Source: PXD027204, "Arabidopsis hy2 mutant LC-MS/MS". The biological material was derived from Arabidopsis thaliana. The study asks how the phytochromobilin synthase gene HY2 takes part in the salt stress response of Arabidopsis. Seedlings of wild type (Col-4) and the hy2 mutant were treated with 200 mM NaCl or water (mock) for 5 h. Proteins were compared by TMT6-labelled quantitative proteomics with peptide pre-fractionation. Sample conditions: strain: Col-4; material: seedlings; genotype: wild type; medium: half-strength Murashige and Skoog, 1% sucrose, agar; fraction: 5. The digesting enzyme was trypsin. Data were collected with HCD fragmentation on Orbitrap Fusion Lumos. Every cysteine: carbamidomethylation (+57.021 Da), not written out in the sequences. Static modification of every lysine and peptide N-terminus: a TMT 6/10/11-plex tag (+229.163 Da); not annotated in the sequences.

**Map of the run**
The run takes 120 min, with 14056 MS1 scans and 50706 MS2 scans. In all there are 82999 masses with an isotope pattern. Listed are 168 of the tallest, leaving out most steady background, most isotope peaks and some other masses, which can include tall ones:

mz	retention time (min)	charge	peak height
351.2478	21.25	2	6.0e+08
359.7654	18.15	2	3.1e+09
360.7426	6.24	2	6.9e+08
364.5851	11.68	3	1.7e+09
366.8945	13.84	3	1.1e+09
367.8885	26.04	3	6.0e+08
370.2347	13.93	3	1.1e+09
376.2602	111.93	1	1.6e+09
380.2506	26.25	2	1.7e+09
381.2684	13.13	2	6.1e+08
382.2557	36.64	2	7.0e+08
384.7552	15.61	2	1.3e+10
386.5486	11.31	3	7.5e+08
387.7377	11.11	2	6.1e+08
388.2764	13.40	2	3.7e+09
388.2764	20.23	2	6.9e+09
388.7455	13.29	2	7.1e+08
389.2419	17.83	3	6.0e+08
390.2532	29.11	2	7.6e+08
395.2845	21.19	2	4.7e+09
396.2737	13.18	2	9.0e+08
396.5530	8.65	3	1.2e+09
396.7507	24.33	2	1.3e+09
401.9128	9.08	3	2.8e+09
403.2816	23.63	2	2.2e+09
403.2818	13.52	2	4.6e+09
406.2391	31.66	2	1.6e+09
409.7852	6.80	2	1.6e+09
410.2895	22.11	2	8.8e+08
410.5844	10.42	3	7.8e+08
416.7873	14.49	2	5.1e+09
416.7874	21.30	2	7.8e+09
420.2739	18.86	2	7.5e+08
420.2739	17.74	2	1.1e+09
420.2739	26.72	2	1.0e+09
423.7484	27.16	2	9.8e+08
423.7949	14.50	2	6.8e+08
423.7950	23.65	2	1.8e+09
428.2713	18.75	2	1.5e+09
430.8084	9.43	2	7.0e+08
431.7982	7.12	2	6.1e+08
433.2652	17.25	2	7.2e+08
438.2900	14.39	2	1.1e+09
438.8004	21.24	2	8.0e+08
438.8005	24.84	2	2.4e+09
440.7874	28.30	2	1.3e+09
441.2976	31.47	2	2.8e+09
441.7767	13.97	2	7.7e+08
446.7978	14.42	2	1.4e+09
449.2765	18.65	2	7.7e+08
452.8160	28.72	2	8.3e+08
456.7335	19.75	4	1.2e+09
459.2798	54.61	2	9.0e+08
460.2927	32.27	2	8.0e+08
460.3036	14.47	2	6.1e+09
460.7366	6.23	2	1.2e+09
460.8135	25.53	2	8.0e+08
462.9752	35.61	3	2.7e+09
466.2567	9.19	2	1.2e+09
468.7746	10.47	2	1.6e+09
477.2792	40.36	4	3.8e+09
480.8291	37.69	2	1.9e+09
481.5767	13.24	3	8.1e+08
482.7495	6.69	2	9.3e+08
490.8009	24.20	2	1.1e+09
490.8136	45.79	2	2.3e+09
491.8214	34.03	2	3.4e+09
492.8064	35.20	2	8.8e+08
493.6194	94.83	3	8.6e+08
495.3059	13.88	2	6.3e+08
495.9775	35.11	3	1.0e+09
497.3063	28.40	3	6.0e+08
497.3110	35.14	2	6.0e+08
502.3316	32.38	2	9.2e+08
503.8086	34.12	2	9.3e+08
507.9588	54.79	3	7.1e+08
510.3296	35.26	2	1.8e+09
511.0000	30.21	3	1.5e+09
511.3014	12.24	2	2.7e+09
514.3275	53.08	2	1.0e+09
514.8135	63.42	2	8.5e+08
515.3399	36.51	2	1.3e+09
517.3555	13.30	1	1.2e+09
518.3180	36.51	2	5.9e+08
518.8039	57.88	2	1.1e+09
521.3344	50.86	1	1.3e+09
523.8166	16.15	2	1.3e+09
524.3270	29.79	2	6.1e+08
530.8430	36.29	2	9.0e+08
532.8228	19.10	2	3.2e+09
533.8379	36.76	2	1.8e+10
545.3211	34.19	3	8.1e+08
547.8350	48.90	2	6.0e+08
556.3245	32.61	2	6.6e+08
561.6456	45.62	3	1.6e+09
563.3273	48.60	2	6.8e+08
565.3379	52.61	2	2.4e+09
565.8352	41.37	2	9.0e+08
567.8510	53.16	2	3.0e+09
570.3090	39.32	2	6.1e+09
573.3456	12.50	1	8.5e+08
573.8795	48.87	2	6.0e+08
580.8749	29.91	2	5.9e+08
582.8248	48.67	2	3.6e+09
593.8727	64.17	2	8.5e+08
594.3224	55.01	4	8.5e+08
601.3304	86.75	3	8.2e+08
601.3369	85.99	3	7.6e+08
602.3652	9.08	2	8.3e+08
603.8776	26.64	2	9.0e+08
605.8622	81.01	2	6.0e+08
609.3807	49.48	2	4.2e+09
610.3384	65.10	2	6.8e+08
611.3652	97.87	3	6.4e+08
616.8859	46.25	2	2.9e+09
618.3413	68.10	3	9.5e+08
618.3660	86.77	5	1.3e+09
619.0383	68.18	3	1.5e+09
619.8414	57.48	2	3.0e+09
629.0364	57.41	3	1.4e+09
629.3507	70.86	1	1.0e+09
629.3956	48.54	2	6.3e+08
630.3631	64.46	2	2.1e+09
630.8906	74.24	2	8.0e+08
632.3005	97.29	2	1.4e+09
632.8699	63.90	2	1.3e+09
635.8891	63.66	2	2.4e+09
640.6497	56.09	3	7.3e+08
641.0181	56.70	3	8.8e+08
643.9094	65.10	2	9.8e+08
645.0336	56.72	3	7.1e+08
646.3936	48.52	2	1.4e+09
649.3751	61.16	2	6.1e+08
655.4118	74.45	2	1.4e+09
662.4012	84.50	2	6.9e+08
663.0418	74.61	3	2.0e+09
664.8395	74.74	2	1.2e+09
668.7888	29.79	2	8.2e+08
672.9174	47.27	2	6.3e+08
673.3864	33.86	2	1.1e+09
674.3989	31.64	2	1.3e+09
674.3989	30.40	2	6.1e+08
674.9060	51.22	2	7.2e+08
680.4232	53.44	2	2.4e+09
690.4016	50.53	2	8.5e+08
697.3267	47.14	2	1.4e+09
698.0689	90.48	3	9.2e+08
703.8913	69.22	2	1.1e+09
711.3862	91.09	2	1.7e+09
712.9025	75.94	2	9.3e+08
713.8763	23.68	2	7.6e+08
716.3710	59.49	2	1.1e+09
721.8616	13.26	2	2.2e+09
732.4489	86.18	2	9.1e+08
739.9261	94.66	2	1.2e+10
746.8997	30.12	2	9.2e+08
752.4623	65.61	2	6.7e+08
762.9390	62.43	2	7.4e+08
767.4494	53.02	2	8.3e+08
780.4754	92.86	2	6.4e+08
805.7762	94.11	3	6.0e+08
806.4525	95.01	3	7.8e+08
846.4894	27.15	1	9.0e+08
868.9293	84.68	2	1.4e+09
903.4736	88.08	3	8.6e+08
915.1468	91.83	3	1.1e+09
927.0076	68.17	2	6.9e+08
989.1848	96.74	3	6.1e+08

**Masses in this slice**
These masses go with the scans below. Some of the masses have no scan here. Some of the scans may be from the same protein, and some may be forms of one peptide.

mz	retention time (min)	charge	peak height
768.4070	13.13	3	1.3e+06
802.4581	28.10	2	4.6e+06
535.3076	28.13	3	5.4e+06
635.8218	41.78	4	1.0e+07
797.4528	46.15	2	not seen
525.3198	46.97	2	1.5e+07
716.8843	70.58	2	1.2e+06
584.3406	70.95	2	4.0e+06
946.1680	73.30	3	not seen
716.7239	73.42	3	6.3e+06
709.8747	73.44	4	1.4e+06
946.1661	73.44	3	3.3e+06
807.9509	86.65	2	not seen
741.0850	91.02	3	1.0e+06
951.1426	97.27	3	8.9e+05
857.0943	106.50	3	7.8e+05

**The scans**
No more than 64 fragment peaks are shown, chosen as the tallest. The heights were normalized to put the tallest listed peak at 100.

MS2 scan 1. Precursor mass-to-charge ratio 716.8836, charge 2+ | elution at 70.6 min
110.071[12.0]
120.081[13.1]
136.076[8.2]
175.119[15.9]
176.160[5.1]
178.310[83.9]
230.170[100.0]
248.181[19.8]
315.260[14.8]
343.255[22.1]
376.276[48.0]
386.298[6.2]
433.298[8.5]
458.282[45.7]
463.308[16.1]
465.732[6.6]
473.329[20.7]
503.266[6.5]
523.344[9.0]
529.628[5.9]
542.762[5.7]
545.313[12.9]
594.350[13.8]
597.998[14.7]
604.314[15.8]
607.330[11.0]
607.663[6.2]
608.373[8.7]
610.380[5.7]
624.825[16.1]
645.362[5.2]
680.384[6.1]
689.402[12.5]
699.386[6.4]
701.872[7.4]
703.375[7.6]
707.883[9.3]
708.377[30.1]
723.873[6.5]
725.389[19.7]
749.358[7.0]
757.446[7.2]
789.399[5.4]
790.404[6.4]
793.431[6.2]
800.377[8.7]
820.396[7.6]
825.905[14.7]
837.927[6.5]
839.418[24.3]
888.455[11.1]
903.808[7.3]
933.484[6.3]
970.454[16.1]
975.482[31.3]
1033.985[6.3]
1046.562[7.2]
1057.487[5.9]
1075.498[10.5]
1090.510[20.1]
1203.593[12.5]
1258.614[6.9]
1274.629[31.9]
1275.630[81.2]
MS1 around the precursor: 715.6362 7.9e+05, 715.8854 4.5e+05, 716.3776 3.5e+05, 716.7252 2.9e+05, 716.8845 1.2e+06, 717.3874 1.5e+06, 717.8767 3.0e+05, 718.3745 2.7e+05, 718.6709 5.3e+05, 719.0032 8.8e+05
Labelled peaks:
y1 +K 376.28
y2 +S 463.31
y3 +M 594.35
y4 +M 725.39
y5 +Y 888.46
y6 +S 975.48
y7 +D 1090.51
b1 +L 343.26
b2 +D 458.28
b3 +S 545.31
b4 +Y 708.38
b5 +M 839.42
b6 +M 970.45
b7 +S 1057.49
a1 315.26
a4 680.38
precursor-H2O 2+ 707.88
immonium Y 136.08
tag ion 230.17
Assignment: LDSYMMSK
Confidence: firm, 99%

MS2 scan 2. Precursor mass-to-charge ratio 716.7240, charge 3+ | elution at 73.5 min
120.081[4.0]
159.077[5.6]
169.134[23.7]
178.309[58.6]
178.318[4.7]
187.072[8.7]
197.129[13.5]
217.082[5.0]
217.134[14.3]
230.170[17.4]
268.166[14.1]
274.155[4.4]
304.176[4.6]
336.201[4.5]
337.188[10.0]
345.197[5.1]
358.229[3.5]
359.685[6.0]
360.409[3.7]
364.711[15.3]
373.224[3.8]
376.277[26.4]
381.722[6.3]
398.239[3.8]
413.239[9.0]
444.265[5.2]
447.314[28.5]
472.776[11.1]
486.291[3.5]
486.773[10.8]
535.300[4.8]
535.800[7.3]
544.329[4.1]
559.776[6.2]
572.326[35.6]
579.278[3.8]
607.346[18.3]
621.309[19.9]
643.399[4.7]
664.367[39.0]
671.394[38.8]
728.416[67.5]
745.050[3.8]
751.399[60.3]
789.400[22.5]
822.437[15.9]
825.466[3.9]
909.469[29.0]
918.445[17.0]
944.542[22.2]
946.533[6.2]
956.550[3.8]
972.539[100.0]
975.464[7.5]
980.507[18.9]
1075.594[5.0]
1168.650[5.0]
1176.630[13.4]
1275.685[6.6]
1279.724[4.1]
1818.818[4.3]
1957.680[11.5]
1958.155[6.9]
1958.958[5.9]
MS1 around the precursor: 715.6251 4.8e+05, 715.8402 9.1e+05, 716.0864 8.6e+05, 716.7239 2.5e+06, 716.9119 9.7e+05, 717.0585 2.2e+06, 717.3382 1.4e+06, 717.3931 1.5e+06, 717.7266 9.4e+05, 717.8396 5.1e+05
Labelled peaks:
y1 +K 376.28
y2 +A 447.31
y3 +C 607.35
y3 2+ 304.18
y4 +G 664.37
y5 +S 751.40
y6 +A 822.44
y7 +S 909.47
y8 +A 980.51
y10 +PV 1176.63
b1 +D 345.20
b2 +V 444.27
b3 +Q 572.33
b4 +V 671.39
b5 +G 728.42
b6 +P 825.47
b7 +F 972.54
b9 +PV 1168.65
a3 544.33
a4 643.40
a7 944.54
internal-AS 159.08
internal-PV-CO 169.13
internal-PV 197.13
internal-PVA 268.17
immonium F 120.08
tag ion 230.17
Assignment: DVQVGPFPVASASGCAK
Confidence: firm, 99%

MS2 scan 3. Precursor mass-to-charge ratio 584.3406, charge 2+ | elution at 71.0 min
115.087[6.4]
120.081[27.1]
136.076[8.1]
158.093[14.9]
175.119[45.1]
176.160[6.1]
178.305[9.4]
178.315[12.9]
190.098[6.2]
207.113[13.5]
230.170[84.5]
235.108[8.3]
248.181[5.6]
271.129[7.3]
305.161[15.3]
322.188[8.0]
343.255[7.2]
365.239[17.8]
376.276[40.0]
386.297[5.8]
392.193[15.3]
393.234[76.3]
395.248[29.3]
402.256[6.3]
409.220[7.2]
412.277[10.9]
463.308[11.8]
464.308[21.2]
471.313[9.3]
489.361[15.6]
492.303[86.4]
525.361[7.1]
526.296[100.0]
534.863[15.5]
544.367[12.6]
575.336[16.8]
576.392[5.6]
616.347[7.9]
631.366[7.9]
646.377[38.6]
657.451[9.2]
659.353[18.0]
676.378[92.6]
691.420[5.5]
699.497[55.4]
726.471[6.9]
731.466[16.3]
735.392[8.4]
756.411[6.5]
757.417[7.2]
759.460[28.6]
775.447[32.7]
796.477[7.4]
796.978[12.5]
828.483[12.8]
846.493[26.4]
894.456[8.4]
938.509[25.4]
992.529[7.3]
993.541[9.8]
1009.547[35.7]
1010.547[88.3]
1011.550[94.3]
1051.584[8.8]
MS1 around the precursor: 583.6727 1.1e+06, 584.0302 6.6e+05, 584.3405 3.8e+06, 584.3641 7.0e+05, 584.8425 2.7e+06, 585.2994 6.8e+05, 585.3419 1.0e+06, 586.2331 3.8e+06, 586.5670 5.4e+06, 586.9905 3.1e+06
Labelled peaks:
y1 +R 175.12
y2 +F 322.19
y3 +S 409.22
y6 +PGI 676.38
y7 +V 775.45
b1 +Y 393.23
b2 +V 492.30
b4 +PG 646.38
b5 +I 759.46
b6 +S 846.49
y1-NH3 158.09
y2-NH3 305.16
y3-NH3 392.19
y6-NH3 659.35
b6-H2O 828.48
a1 365.24
a2 464.31
a5 731.47
precursor-H2O 2+ 575.34
internal-SF-CO 207.11
internal-SF 235.11
immonium F 120.08
immonium Y 136.08
tag ion 230.17
Assignment: YVPGISFR
Confidence: firm, 99%

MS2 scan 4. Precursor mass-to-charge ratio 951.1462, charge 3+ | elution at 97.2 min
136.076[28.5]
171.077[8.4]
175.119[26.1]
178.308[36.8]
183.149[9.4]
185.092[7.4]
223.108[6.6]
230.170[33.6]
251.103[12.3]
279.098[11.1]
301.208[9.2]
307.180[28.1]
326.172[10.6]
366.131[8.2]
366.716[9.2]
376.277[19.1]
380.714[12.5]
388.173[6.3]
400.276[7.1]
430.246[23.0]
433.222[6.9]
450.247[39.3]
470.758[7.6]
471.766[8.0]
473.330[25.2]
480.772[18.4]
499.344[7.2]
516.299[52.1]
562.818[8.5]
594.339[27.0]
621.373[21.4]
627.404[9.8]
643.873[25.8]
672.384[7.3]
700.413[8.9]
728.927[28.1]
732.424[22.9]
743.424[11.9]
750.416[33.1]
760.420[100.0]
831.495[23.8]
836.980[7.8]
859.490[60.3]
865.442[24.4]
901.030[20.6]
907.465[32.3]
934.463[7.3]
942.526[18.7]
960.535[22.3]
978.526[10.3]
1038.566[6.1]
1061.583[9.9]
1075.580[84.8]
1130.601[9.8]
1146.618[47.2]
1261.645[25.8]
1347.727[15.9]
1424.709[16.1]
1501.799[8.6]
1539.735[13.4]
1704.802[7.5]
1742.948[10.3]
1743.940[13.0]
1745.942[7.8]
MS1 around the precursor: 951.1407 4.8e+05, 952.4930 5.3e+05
Labelled peaks:
y1 +R 175.12
y5 621.37
y6 +E 750.42
y7 +D 865.44
y7 2+ 433.22
y8 +I 978.53
y9 +P 1075.58
y10 +A 1146.62
y11 +D 1261.65
y12 +Y 1424.71
y13 +D 1539.74
b4 516.30
b6 +PF 760.42
b7 +V 859.49
b8 +T 960.54
b9 +T 1061.58
b14 1704.80
b8-H2O 942.53
b10-H2O 1130.60
a6 732.42
a7 831.50
internal-SY-CO 223.11
internal-SY 251.10
internal-YD 279.10
internal-PID 326.17
internal-SYD 366.13
immonium Y 136.08
tag ion 230.17
Assignment: TAGGPFVTTSYDYDAPIDEYGLIR with an M+1 precursor
Confidence: firm, 99%

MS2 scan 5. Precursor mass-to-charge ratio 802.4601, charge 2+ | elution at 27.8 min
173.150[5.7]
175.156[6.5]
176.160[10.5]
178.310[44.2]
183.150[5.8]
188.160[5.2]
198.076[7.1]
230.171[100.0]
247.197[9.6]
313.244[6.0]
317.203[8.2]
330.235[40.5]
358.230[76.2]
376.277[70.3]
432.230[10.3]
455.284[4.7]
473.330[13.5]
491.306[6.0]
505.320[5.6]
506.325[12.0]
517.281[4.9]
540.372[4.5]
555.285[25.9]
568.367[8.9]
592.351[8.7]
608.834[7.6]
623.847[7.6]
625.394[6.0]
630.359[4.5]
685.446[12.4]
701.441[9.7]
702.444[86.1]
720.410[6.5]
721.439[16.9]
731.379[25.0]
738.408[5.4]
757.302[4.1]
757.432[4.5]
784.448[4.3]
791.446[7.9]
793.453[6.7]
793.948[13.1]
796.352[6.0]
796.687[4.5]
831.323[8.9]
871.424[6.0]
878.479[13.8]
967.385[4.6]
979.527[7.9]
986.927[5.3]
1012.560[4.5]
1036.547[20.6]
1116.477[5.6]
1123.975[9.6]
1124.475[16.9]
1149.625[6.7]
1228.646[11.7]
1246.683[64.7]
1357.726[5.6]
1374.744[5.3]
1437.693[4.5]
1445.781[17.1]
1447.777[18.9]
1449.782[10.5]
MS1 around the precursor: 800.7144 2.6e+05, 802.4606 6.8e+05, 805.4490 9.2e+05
Labelled peaks:
y1 +K 376.28
y2 +D 491.31
y3 +T 592.35
y4 +Q 720.41
y5 +A 791.45
y6 +S 878.48
y7 +T 979.53
y8 +G 1036.55
y9 +I 1149.63
y10 +P 1246.68
y10 2+ 623.85
b1 +Q 358.23
b2 +P 455.28
b3 +I 568.37
b4 +G 625.39
b8 1012.56
b10 +TD 1228.65
a1 330.24
a3 540.37
precursor-H2O 2+ 793.45
precursor-NH3 2+ 793.95
tag ion 230.17
Assignment: QPIGTSAQTDK
Confidence: firm, 99%

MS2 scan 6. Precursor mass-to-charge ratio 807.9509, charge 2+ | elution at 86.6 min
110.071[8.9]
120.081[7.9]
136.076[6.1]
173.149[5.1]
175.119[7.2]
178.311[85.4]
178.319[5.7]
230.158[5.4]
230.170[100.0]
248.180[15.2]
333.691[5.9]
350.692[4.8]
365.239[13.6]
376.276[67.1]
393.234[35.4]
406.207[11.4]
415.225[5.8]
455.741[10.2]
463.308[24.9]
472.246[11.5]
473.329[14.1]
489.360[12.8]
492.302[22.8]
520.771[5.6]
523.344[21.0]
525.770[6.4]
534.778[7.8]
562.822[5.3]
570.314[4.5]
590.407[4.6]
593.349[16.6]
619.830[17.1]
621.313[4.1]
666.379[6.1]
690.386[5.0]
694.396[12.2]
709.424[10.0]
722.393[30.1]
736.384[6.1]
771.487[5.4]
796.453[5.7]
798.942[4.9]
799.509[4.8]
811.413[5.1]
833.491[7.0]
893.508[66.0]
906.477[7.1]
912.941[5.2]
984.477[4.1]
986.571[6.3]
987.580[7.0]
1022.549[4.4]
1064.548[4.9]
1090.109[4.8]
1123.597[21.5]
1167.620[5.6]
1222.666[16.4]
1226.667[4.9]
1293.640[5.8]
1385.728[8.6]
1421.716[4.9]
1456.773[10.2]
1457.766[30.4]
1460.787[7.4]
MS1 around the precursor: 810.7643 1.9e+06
Labelled peaks:
y1 +K 376.28
y2 +F 523.34
y3 +W 709.42
y4 +S 796.45
y5 +P 893.51
y6 +E 1022.55
y7 +T 1123.60
y8 +V 1222.67
b1 +Y 393.23
b2 +V 492.30
b3 +T 593.35
b4 +E 722.39
b6 +PS 906.48
a1 365.24
a4 694.40
precursor-H2O 2+ 798.94
immonium F 120.08
immonium Y 136.08
tag ion 230.17
Assignment: YVTEPSWFK
Confidence: firm, 99%

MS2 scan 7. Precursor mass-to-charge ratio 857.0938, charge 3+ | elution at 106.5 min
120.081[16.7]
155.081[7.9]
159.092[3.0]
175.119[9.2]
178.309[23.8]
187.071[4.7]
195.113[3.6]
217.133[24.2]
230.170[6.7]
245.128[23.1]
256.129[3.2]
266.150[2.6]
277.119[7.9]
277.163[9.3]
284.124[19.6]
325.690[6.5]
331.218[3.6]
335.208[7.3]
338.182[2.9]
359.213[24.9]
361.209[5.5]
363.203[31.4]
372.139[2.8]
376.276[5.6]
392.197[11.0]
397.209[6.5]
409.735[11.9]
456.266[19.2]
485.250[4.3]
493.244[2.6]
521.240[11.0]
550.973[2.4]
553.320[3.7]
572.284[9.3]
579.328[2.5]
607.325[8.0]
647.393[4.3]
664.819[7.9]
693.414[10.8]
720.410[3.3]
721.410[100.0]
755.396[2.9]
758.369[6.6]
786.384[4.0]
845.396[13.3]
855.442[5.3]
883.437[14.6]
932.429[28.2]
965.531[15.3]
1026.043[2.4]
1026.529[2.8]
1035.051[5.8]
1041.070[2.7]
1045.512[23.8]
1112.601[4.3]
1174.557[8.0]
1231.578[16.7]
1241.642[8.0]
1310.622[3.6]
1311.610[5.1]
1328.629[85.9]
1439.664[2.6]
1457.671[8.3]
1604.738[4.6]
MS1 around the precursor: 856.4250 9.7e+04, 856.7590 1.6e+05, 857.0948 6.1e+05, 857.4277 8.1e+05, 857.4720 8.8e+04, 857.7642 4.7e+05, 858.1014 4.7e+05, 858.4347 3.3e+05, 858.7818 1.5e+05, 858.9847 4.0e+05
Labelled peaks:
y1 +R 175.12
y2 +Y 338.18
y3 +F 485.25
y4 +S 572.28
y5 +W 758.37
y6 +S 845.40
y7 +S 932.43
y8 +L 1045.51
y9 +E 1174.56
y10 +G 1231.58
y11 +P 1328.63
y11 2+ 664.82
y12 +E 1457.67
y13 +F 1604.74
b1 +E 359.21
b2 +P 456.27
b3 +P 553.32
b5 +PA 721.41
b7 +PF 965.53
b8 +F 1112.60
b9 +E 1241.64
y11-H2O 1310.62
y11-NH3 1311.61
y12-H2O 1439.66
a1 331.22
a5 693.41
internal-PG 155.08
internal-GE 187.07
internal-PP 195.11
internal-PF-CO 217.13
internal-PF 245.13
internal-PPA 266.15
internal-FE 277.12
internal-EPG 284.12
internal-PPPA 363.20
internal-PFF 392.20
internal-PGEL 397.21
internal-PFFE 521.24
internal-PPPAPF 607.33
immonium F 120.08
immonium W 159.09
tag ion 230.17
Assignment: EPPPAPFFEPGELSSWSFYR
Confidence: firm, 99%

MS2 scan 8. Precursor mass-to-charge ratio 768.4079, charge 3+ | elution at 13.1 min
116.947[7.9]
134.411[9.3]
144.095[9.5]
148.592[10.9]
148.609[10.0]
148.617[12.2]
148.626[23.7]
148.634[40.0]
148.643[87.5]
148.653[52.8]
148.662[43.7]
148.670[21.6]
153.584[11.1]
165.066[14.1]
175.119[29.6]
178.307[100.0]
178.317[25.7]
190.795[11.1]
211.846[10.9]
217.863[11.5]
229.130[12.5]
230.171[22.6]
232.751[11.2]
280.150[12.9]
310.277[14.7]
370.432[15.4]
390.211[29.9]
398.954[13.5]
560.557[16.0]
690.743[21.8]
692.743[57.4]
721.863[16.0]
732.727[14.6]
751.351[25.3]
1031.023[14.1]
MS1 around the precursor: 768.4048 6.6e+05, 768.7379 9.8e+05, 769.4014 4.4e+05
Labelled peaks: no assignments
Assignment: no confident match

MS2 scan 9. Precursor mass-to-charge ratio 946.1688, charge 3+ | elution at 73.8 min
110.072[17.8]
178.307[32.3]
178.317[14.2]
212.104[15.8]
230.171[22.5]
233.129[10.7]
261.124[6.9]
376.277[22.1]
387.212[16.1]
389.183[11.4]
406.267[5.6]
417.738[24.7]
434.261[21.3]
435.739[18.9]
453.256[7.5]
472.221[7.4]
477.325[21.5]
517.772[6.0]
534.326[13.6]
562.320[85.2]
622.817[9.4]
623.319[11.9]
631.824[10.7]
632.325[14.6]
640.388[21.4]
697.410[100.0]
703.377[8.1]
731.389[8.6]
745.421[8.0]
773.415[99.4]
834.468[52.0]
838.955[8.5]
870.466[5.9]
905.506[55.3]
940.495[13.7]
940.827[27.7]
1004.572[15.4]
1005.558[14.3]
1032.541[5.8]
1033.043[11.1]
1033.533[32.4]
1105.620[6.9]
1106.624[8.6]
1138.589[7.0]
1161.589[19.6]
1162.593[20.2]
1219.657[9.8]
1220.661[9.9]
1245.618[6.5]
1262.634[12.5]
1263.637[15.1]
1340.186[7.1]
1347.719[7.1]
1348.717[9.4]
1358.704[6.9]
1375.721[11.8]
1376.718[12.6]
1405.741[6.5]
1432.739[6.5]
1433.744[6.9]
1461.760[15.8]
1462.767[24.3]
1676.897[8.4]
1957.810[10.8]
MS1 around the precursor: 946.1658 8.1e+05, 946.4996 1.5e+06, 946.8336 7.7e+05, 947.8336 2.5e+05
Labelled peaks:
y1 +K 376.28
y2 +T 477.33
y3 +Y 640.39
y4 +G 697.41
y5 +H 834.47
y5 2+ 417.74
y6 +A 905.51
y6 2+ 453.26
y7 +V 1004.57
y8 +T 1105.62
y9 +N 1219.66
y11 +GA 1347.72
y13 +GG 1461.76
y13 2+ 731.39
y18 2+ 1032.54
b2 +GF 434.26
b3 +Q 562.32
b5 +PN 773.42
b6 +P 870.47
b7 +Y 1033.53
b8 +Q 1161.59
b9 +T 1262.63
b10 +L 1375.72
b11 +G 1432.74
b9-NH3 1245.62
b10-NH3 1358.70
a2 406.27
a3 534.33
a5 745.42
precursor-NH3 3+ 940.50
internal-PN 212.10
internal-PY-CO 233.13
internal-PY 261.12
internal-PYQ 389.18
internal-PNPY 472.22
immonium H 110.07
tag ion 230.17
precursor-NH3 3+ 13C 940.83
y18 2+ 13C 1033.04
y8 13C 1106.62
b8 13C 1162.59
y9 13C 1220.66
b9 13C 1263.64
y11 13C 1348.72
b10 13C 1376.72
b11 13C 1433.74
y13 13C 1462.77
Assignment: GFQPNPYQTLGGGANTVAHGYTK
Confidence: firm, 99%

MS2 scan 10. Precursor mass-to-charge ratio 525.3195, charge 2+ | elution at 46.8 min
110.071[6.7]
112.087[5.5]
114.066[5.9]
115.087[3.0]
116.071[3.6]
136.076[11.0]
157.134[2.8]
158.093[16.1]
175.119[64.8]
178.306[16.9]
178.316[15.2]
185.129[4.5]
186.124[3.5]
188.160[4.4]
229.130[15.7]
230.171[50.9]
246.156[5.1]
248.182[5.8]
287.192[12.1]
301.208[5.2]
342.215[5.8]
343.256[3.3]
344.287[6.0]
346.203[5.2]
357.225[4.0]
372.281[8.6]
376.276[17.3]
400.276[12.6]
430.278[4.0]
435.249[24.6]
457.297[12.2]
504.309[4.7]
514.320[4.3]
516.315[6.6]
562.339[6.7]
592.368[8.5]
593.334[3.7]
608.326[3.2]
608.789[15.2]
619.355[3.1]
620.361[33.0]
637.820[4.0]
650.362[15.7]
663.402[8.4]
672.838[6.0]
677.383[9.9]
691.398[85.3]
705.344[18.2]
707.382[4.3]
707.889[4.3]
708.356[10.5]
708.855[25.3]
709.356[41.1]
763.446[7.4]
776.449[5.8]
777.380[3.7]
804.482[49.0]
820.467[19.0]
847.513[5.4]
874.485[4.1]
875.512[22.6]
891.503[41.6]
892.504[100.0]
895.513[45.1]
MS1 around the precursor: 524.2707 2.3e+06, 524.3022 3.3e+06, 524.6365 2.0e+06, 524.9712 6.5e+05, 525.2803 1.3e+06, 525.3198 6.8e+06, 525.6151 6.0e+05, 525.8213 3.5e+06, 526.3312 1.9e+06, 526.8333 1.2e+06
Labelled peaks:
y1 +R 175.12
y2 +A 246.16
y4 +AL 430.28
y6 +GY 650.36
y7 +I 763.45
b1 +G 287.19
b2 +I 400.28
b3 +G 457.30
b4 +Y 620.36
b5 +A 691.40
b6 +L 804.48
b7 +A 875.51
y1-NH3 158.09
y2-NH3 229.13
y3-NH3 342.22
a2 372.28
a4 592.37
a5 663.40
precursor-H2O 2+ 516.32
immonium R-NH3 112.09
immonium Y 136.08
tag ion 230.17
Assignment: GIGYALAR
Confidence: firm, 99%

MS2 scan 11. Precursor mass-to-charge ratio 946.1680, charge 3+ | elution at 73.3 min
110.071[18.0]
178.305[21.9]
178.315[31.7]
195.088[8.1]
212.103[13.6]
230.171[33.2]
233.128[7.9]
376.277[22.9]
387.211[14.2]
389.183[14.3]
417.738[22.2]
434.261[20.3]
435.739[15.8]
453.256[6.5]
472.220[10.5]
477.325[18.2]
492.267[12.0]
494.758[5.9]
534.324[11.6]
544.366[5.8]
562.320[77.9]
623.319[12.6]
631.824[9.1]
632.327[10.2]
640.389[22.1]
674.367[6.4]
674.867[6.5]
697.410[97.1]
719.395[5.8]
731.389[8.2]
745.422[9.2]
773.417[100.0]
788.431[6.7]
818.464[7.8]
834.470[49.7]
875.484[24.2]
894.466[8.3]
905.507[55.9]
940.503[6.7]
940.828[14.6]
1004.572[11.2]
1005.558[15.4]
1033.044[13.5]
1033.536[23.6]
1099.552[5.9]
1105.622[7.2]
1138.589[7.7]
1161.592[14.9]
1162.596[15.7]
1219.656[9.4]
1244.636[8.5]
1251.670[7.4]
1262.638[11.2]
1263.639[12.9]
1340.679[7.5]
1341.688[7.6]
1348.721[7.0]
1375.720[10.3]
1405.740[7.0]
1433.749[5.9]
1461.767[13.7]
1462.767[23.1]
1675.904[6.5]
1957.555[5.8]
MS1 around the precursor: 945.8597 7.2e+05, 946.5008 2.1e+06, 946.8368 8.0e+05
The same precursor as scan 9. Shared peaks include that scan's y5 2+, y6, y6 2+, y7, y8, y9, y13 and y13 2+.
Labelled peaks:
y1 +K 376.28
y2 +T 477.33
y3 +Y 640.39
y4 +G 697.41
y5 +H 834.47
y5 2+ 417.74
y6 +A 905.51
y6 2+ 453.26
y7 +V 1004.57
y8 +T 1105.62
y9 +N 1219.66
y11 2+ +GA 674.37
y13 +GG 1461.77
y13 2+ 731.39
y15 +TL 1675.90
b2 +GF 434.26
b3 +Q 562.32
b5 +PN 773.42
b7 +PY 1033.54
b8 +Q 1161.59
b9 +T 1262.64
b10 +L 1375.72
b9-H2O 1244.64
a3 534.32
a5 745.42
internal-HG 195.09
internal-PN 212.10
internal-PYQ 389.18
internal-PNPY 472.22
immonium H 110.07
tag ion 230.17
y11 2+ 13C 674.87
b8 13C 1162.60
b9 13C 1263.64
y13 13C 1462.77
Assignment: GFQPNPYQTLGGGANTVAHGYTK
Confidence: firm, 99%

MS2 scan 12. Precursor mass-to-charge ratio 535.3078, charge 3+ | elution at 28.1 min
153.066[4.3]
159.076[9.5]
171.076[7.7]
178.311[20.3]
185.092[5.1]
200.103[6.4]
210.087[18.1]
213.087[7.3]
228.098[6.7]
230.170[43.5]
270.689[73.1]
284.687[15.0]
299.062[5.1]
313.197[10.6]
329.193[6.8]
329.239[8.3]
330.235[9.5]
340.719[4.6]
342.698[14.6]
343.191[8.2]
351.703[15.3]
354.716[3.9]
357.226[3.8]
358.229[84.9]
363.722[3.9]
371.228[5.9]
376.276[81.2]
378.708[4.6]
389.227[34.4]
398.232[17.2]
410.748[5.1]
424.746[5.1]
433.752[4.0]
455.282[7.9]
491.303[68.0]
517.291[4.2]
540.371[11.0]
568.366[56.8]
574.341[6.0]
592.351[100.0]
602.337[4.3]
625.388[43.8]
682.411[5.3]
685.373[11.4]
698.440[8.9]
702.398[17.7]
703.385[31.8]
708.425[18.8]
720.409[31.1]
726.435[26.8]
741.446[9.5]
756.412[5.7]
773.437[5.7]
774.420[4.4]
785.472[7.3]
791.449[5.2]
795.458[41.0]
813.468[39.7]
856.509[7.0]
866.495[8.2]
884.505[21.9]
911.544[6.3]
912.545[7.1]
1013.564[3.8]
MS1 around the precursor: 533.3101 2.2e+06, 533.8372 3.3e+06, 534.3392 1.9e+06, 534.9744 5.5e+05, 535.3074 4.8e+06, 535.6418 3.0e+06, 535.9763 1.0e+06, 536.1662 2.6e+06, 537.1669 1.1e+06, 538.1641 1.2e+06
The same neutral mass as scan 5, in a different charge state and at about the same time. Recurring here: scan 5's b2, b3, b4, y1, y2, y3, y4 and y5.
Labelled peaks:
y1 +K 376.28
y2 +D 491.30
y3 +T 592.35
y4 +Q 720.41
y5 +A 791.45
b1 +Q 358.23
b2 +P 455.28
b3 +I 568.37
b4 +G 625.39
b5 +T 726.44
b6 +S 813.47
b7 +A 884.51
y3-H2O 574.34
y4-H2O 702.40
y4-NH3 703.39
y4-H2O 2+ 351.70
y5-H2O 773.44
y5-NH3 774.42
b5-H2O 708.43
b6-H2O 795.46
b7-H2O 866.50
a1 330.24
a3 540.37
a5 698.44
a6 785.47
a7 856.51
internal-GT 159.08
internal-AQ 200.10
tag ion 230.17
Assignment: QPIGTSAQTDK
Confidence: firm, 99%

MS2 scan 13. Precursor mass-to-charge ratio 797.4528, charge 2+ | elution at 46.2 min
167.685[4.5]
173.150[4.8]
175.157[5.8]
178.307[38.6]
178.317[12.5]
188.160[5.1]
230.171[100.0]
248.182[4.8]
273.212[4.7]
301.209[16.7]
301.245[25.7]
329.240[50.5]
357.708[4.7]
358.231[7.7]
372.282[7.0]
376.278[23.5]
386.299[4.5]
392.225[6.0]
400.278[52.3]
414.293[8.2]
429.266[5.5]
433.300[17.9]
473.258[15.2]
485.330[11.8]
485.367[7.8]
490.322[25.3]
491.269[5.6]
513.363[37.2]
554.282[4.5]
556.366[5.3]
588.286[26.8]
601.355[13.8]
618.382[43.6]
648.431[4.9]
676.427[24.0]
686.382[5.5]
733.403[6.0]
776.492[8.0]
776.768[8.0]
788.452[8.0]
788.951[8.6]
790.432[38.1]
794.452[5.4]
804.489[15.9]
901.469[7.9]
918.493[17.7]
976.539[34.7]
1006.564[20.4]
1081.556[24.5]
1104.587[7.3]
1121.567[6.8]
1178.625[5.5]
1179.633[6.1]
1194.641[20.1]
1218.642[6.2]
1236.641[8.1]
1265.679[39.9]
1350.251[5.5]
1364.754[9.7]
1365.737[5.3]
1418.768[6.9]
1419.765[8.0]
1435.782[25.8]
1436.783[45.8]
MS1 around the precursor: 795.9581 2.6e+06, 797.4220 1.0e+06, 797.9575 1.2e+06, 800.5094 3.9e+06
Labelled peaks:
y1 +K 376.28
y2 +G 433.30
y3 +G 490.32
y4 +Q 618.38
y5 +D 733.40
y6 +G 790.43
y7 +Q 918.49
y8 +Y 1081.56
y9 +L 1194.64
y10 +A 1265.68
b1 +V 329.24
b2 +A 400.28
b3 +L 513.36
b4 +Y 676.43
b5 +Q 804.49
b7 +GD 976.54
b8 +Q 1104.59
b10 +GG 1218.64
y4-NH3 601.36
y7-NH3 901.47
a1 301.25
a2 372.28
a3 485.37
a4 648.43
a5 776.49
precursor-H2O 2+ 788.45
precursor-NH3 2+ 788.95
tag ion 230.17
Assignment: VALYQGDQGGK
Confidence: firm, 99%

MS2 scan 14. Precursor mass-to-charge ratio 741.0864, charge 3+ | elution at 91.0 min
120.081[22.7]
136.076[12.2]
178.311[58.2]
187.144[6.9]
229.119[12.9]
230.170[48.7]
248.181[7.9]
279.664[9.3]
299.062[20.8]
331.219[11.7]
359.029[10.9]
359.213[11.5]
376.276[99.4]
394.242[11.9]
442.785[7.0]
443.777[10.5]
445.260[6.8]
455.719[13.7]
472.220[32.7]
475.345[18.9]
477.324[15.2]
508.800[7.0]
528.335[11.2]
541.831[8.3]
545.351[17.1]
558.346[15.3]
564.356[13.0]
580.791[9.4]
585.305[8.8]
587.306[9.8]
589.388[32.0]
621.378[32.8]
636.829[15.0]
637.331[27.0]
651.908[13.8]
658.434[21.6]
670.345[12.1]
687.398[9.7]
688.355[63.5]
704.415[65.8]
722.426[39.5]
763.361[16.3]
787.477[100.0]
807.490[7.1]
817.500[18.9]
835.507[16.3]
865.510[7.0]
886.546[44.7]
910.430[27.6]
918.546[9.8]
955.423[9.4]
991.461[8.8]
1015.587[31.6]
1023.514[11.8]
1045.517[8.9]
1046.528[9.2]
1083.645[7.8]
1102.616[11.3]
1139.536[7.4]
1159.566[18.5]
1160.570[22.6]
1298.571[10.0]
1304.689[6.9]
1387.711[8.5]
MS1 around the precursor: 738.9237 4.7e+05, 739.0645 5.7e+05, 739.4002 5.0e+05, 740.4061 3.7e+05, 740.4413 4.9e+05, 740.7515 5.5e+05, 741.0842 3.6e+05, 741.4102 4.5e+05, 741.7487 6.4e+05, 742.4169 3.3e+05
Labelled peaks:
y1 +K 376.28
y2 +T 477.32
y3 +S 564.36
y4 +G 621.38
y5 +T 722.43
y6 +I 835.51
b1 +E 359.21
b3 +PM 587.31
b4 +T 688.36
b7 +PPY 1045.52
b8 +N 1159.57
y5-H2O 704.42
y6-H2O 817.50
b4-H2O 670.35
a1 331.22
internal-PPYN 472.22
internal-PPYNI 585.31
immonium Y 136.08
tag ion 230.17
b7 13C 1046.53
b8 13C 1160.57
Assignment: EPMTPPYNILITGSTK with an M+1 precursor
Confidence: firm, 99%
Likely co-fragmented peptide: TITLEVESSNTIDNVK/3 at m/z 741.08, with y2 475.35, b3 545.35, y3 589.39, b4 658.43, b5 787.48, b6 886.55, y6 918.55, b7 1015.59, b8 1102.62

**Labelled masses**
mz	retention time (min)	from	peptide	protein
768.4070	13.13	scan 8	unknown	-
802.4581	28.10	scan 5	QPIGTSAQTDK	PIP1-3
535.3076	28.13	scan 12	QPIGTSAQTDK	PIP1-3
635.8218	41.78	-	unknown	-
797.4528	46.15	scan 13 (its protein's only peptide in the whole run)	VALYQGDQGGK	CYP71 (rests on one peptide)
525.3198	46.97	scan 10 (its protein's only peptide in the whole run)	GIGYALAR	NOL (rests on one peptide)
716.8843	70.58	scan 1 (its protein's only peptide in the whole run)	LDSYMMSK	ABCC4 (rests on one peptide)
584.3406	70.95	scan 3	YVPGISFR	BGAL3
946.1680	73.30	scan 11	GFQPNPYQTLGGGANTVAHGYTK	PIP1-3
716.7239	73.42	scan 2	DVQVGPFPVASASGCAK	HSD1
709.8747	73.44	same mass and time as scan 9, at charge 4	GFQPNPYQTLGGGANTVAHGYTK	PIP1-3
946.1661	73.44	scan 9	GFQPNPYQTLGGGANTVAHGYTK	PIP1-3
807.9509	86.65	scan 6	YVTEPSWFK	HSD1
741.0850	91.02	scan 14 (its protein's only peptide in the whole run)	EPMTPPYNILITGSTK with an M+1 precursor	NOL (rests on one peptide)
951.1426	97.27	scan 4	TAGGPFVTTSYDYDAPIDEYGLIR with an M+1 precursor	BGAL3
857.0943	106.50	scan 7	EPPPAPFFEPGELSSWSFYR	PIP1-3

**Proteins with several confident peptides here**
- Scans 2 and 6: 2 peptides of 11-beta-hydroxysteroid dehydrogenase 1A (HSD1, P0DKC5). These scans cover residues 253-269 and 281-289 of its 349 residues.
- Scans 3 and 4: 2 peptides of Beta-galactosidase 3 (BGAL3, Q9SCV9). These scans cover residues 140-147 and 308-331 of its 856 residues.
- Scans 5, 7, 9, 11 and 12: 3 peptides of Aquaporin PIP1-3 (PIP1-3, Q08733). These scans cover residues 19-29, 33-52 and 152-174 of its 286 residues.
- Scans 10 and 14: 2 peptides of Chlorophyll(ide) b reductase NOL, chloroplastic (NOL, Q8LEU3). These scans cover residues 74-97 of its 348 residues.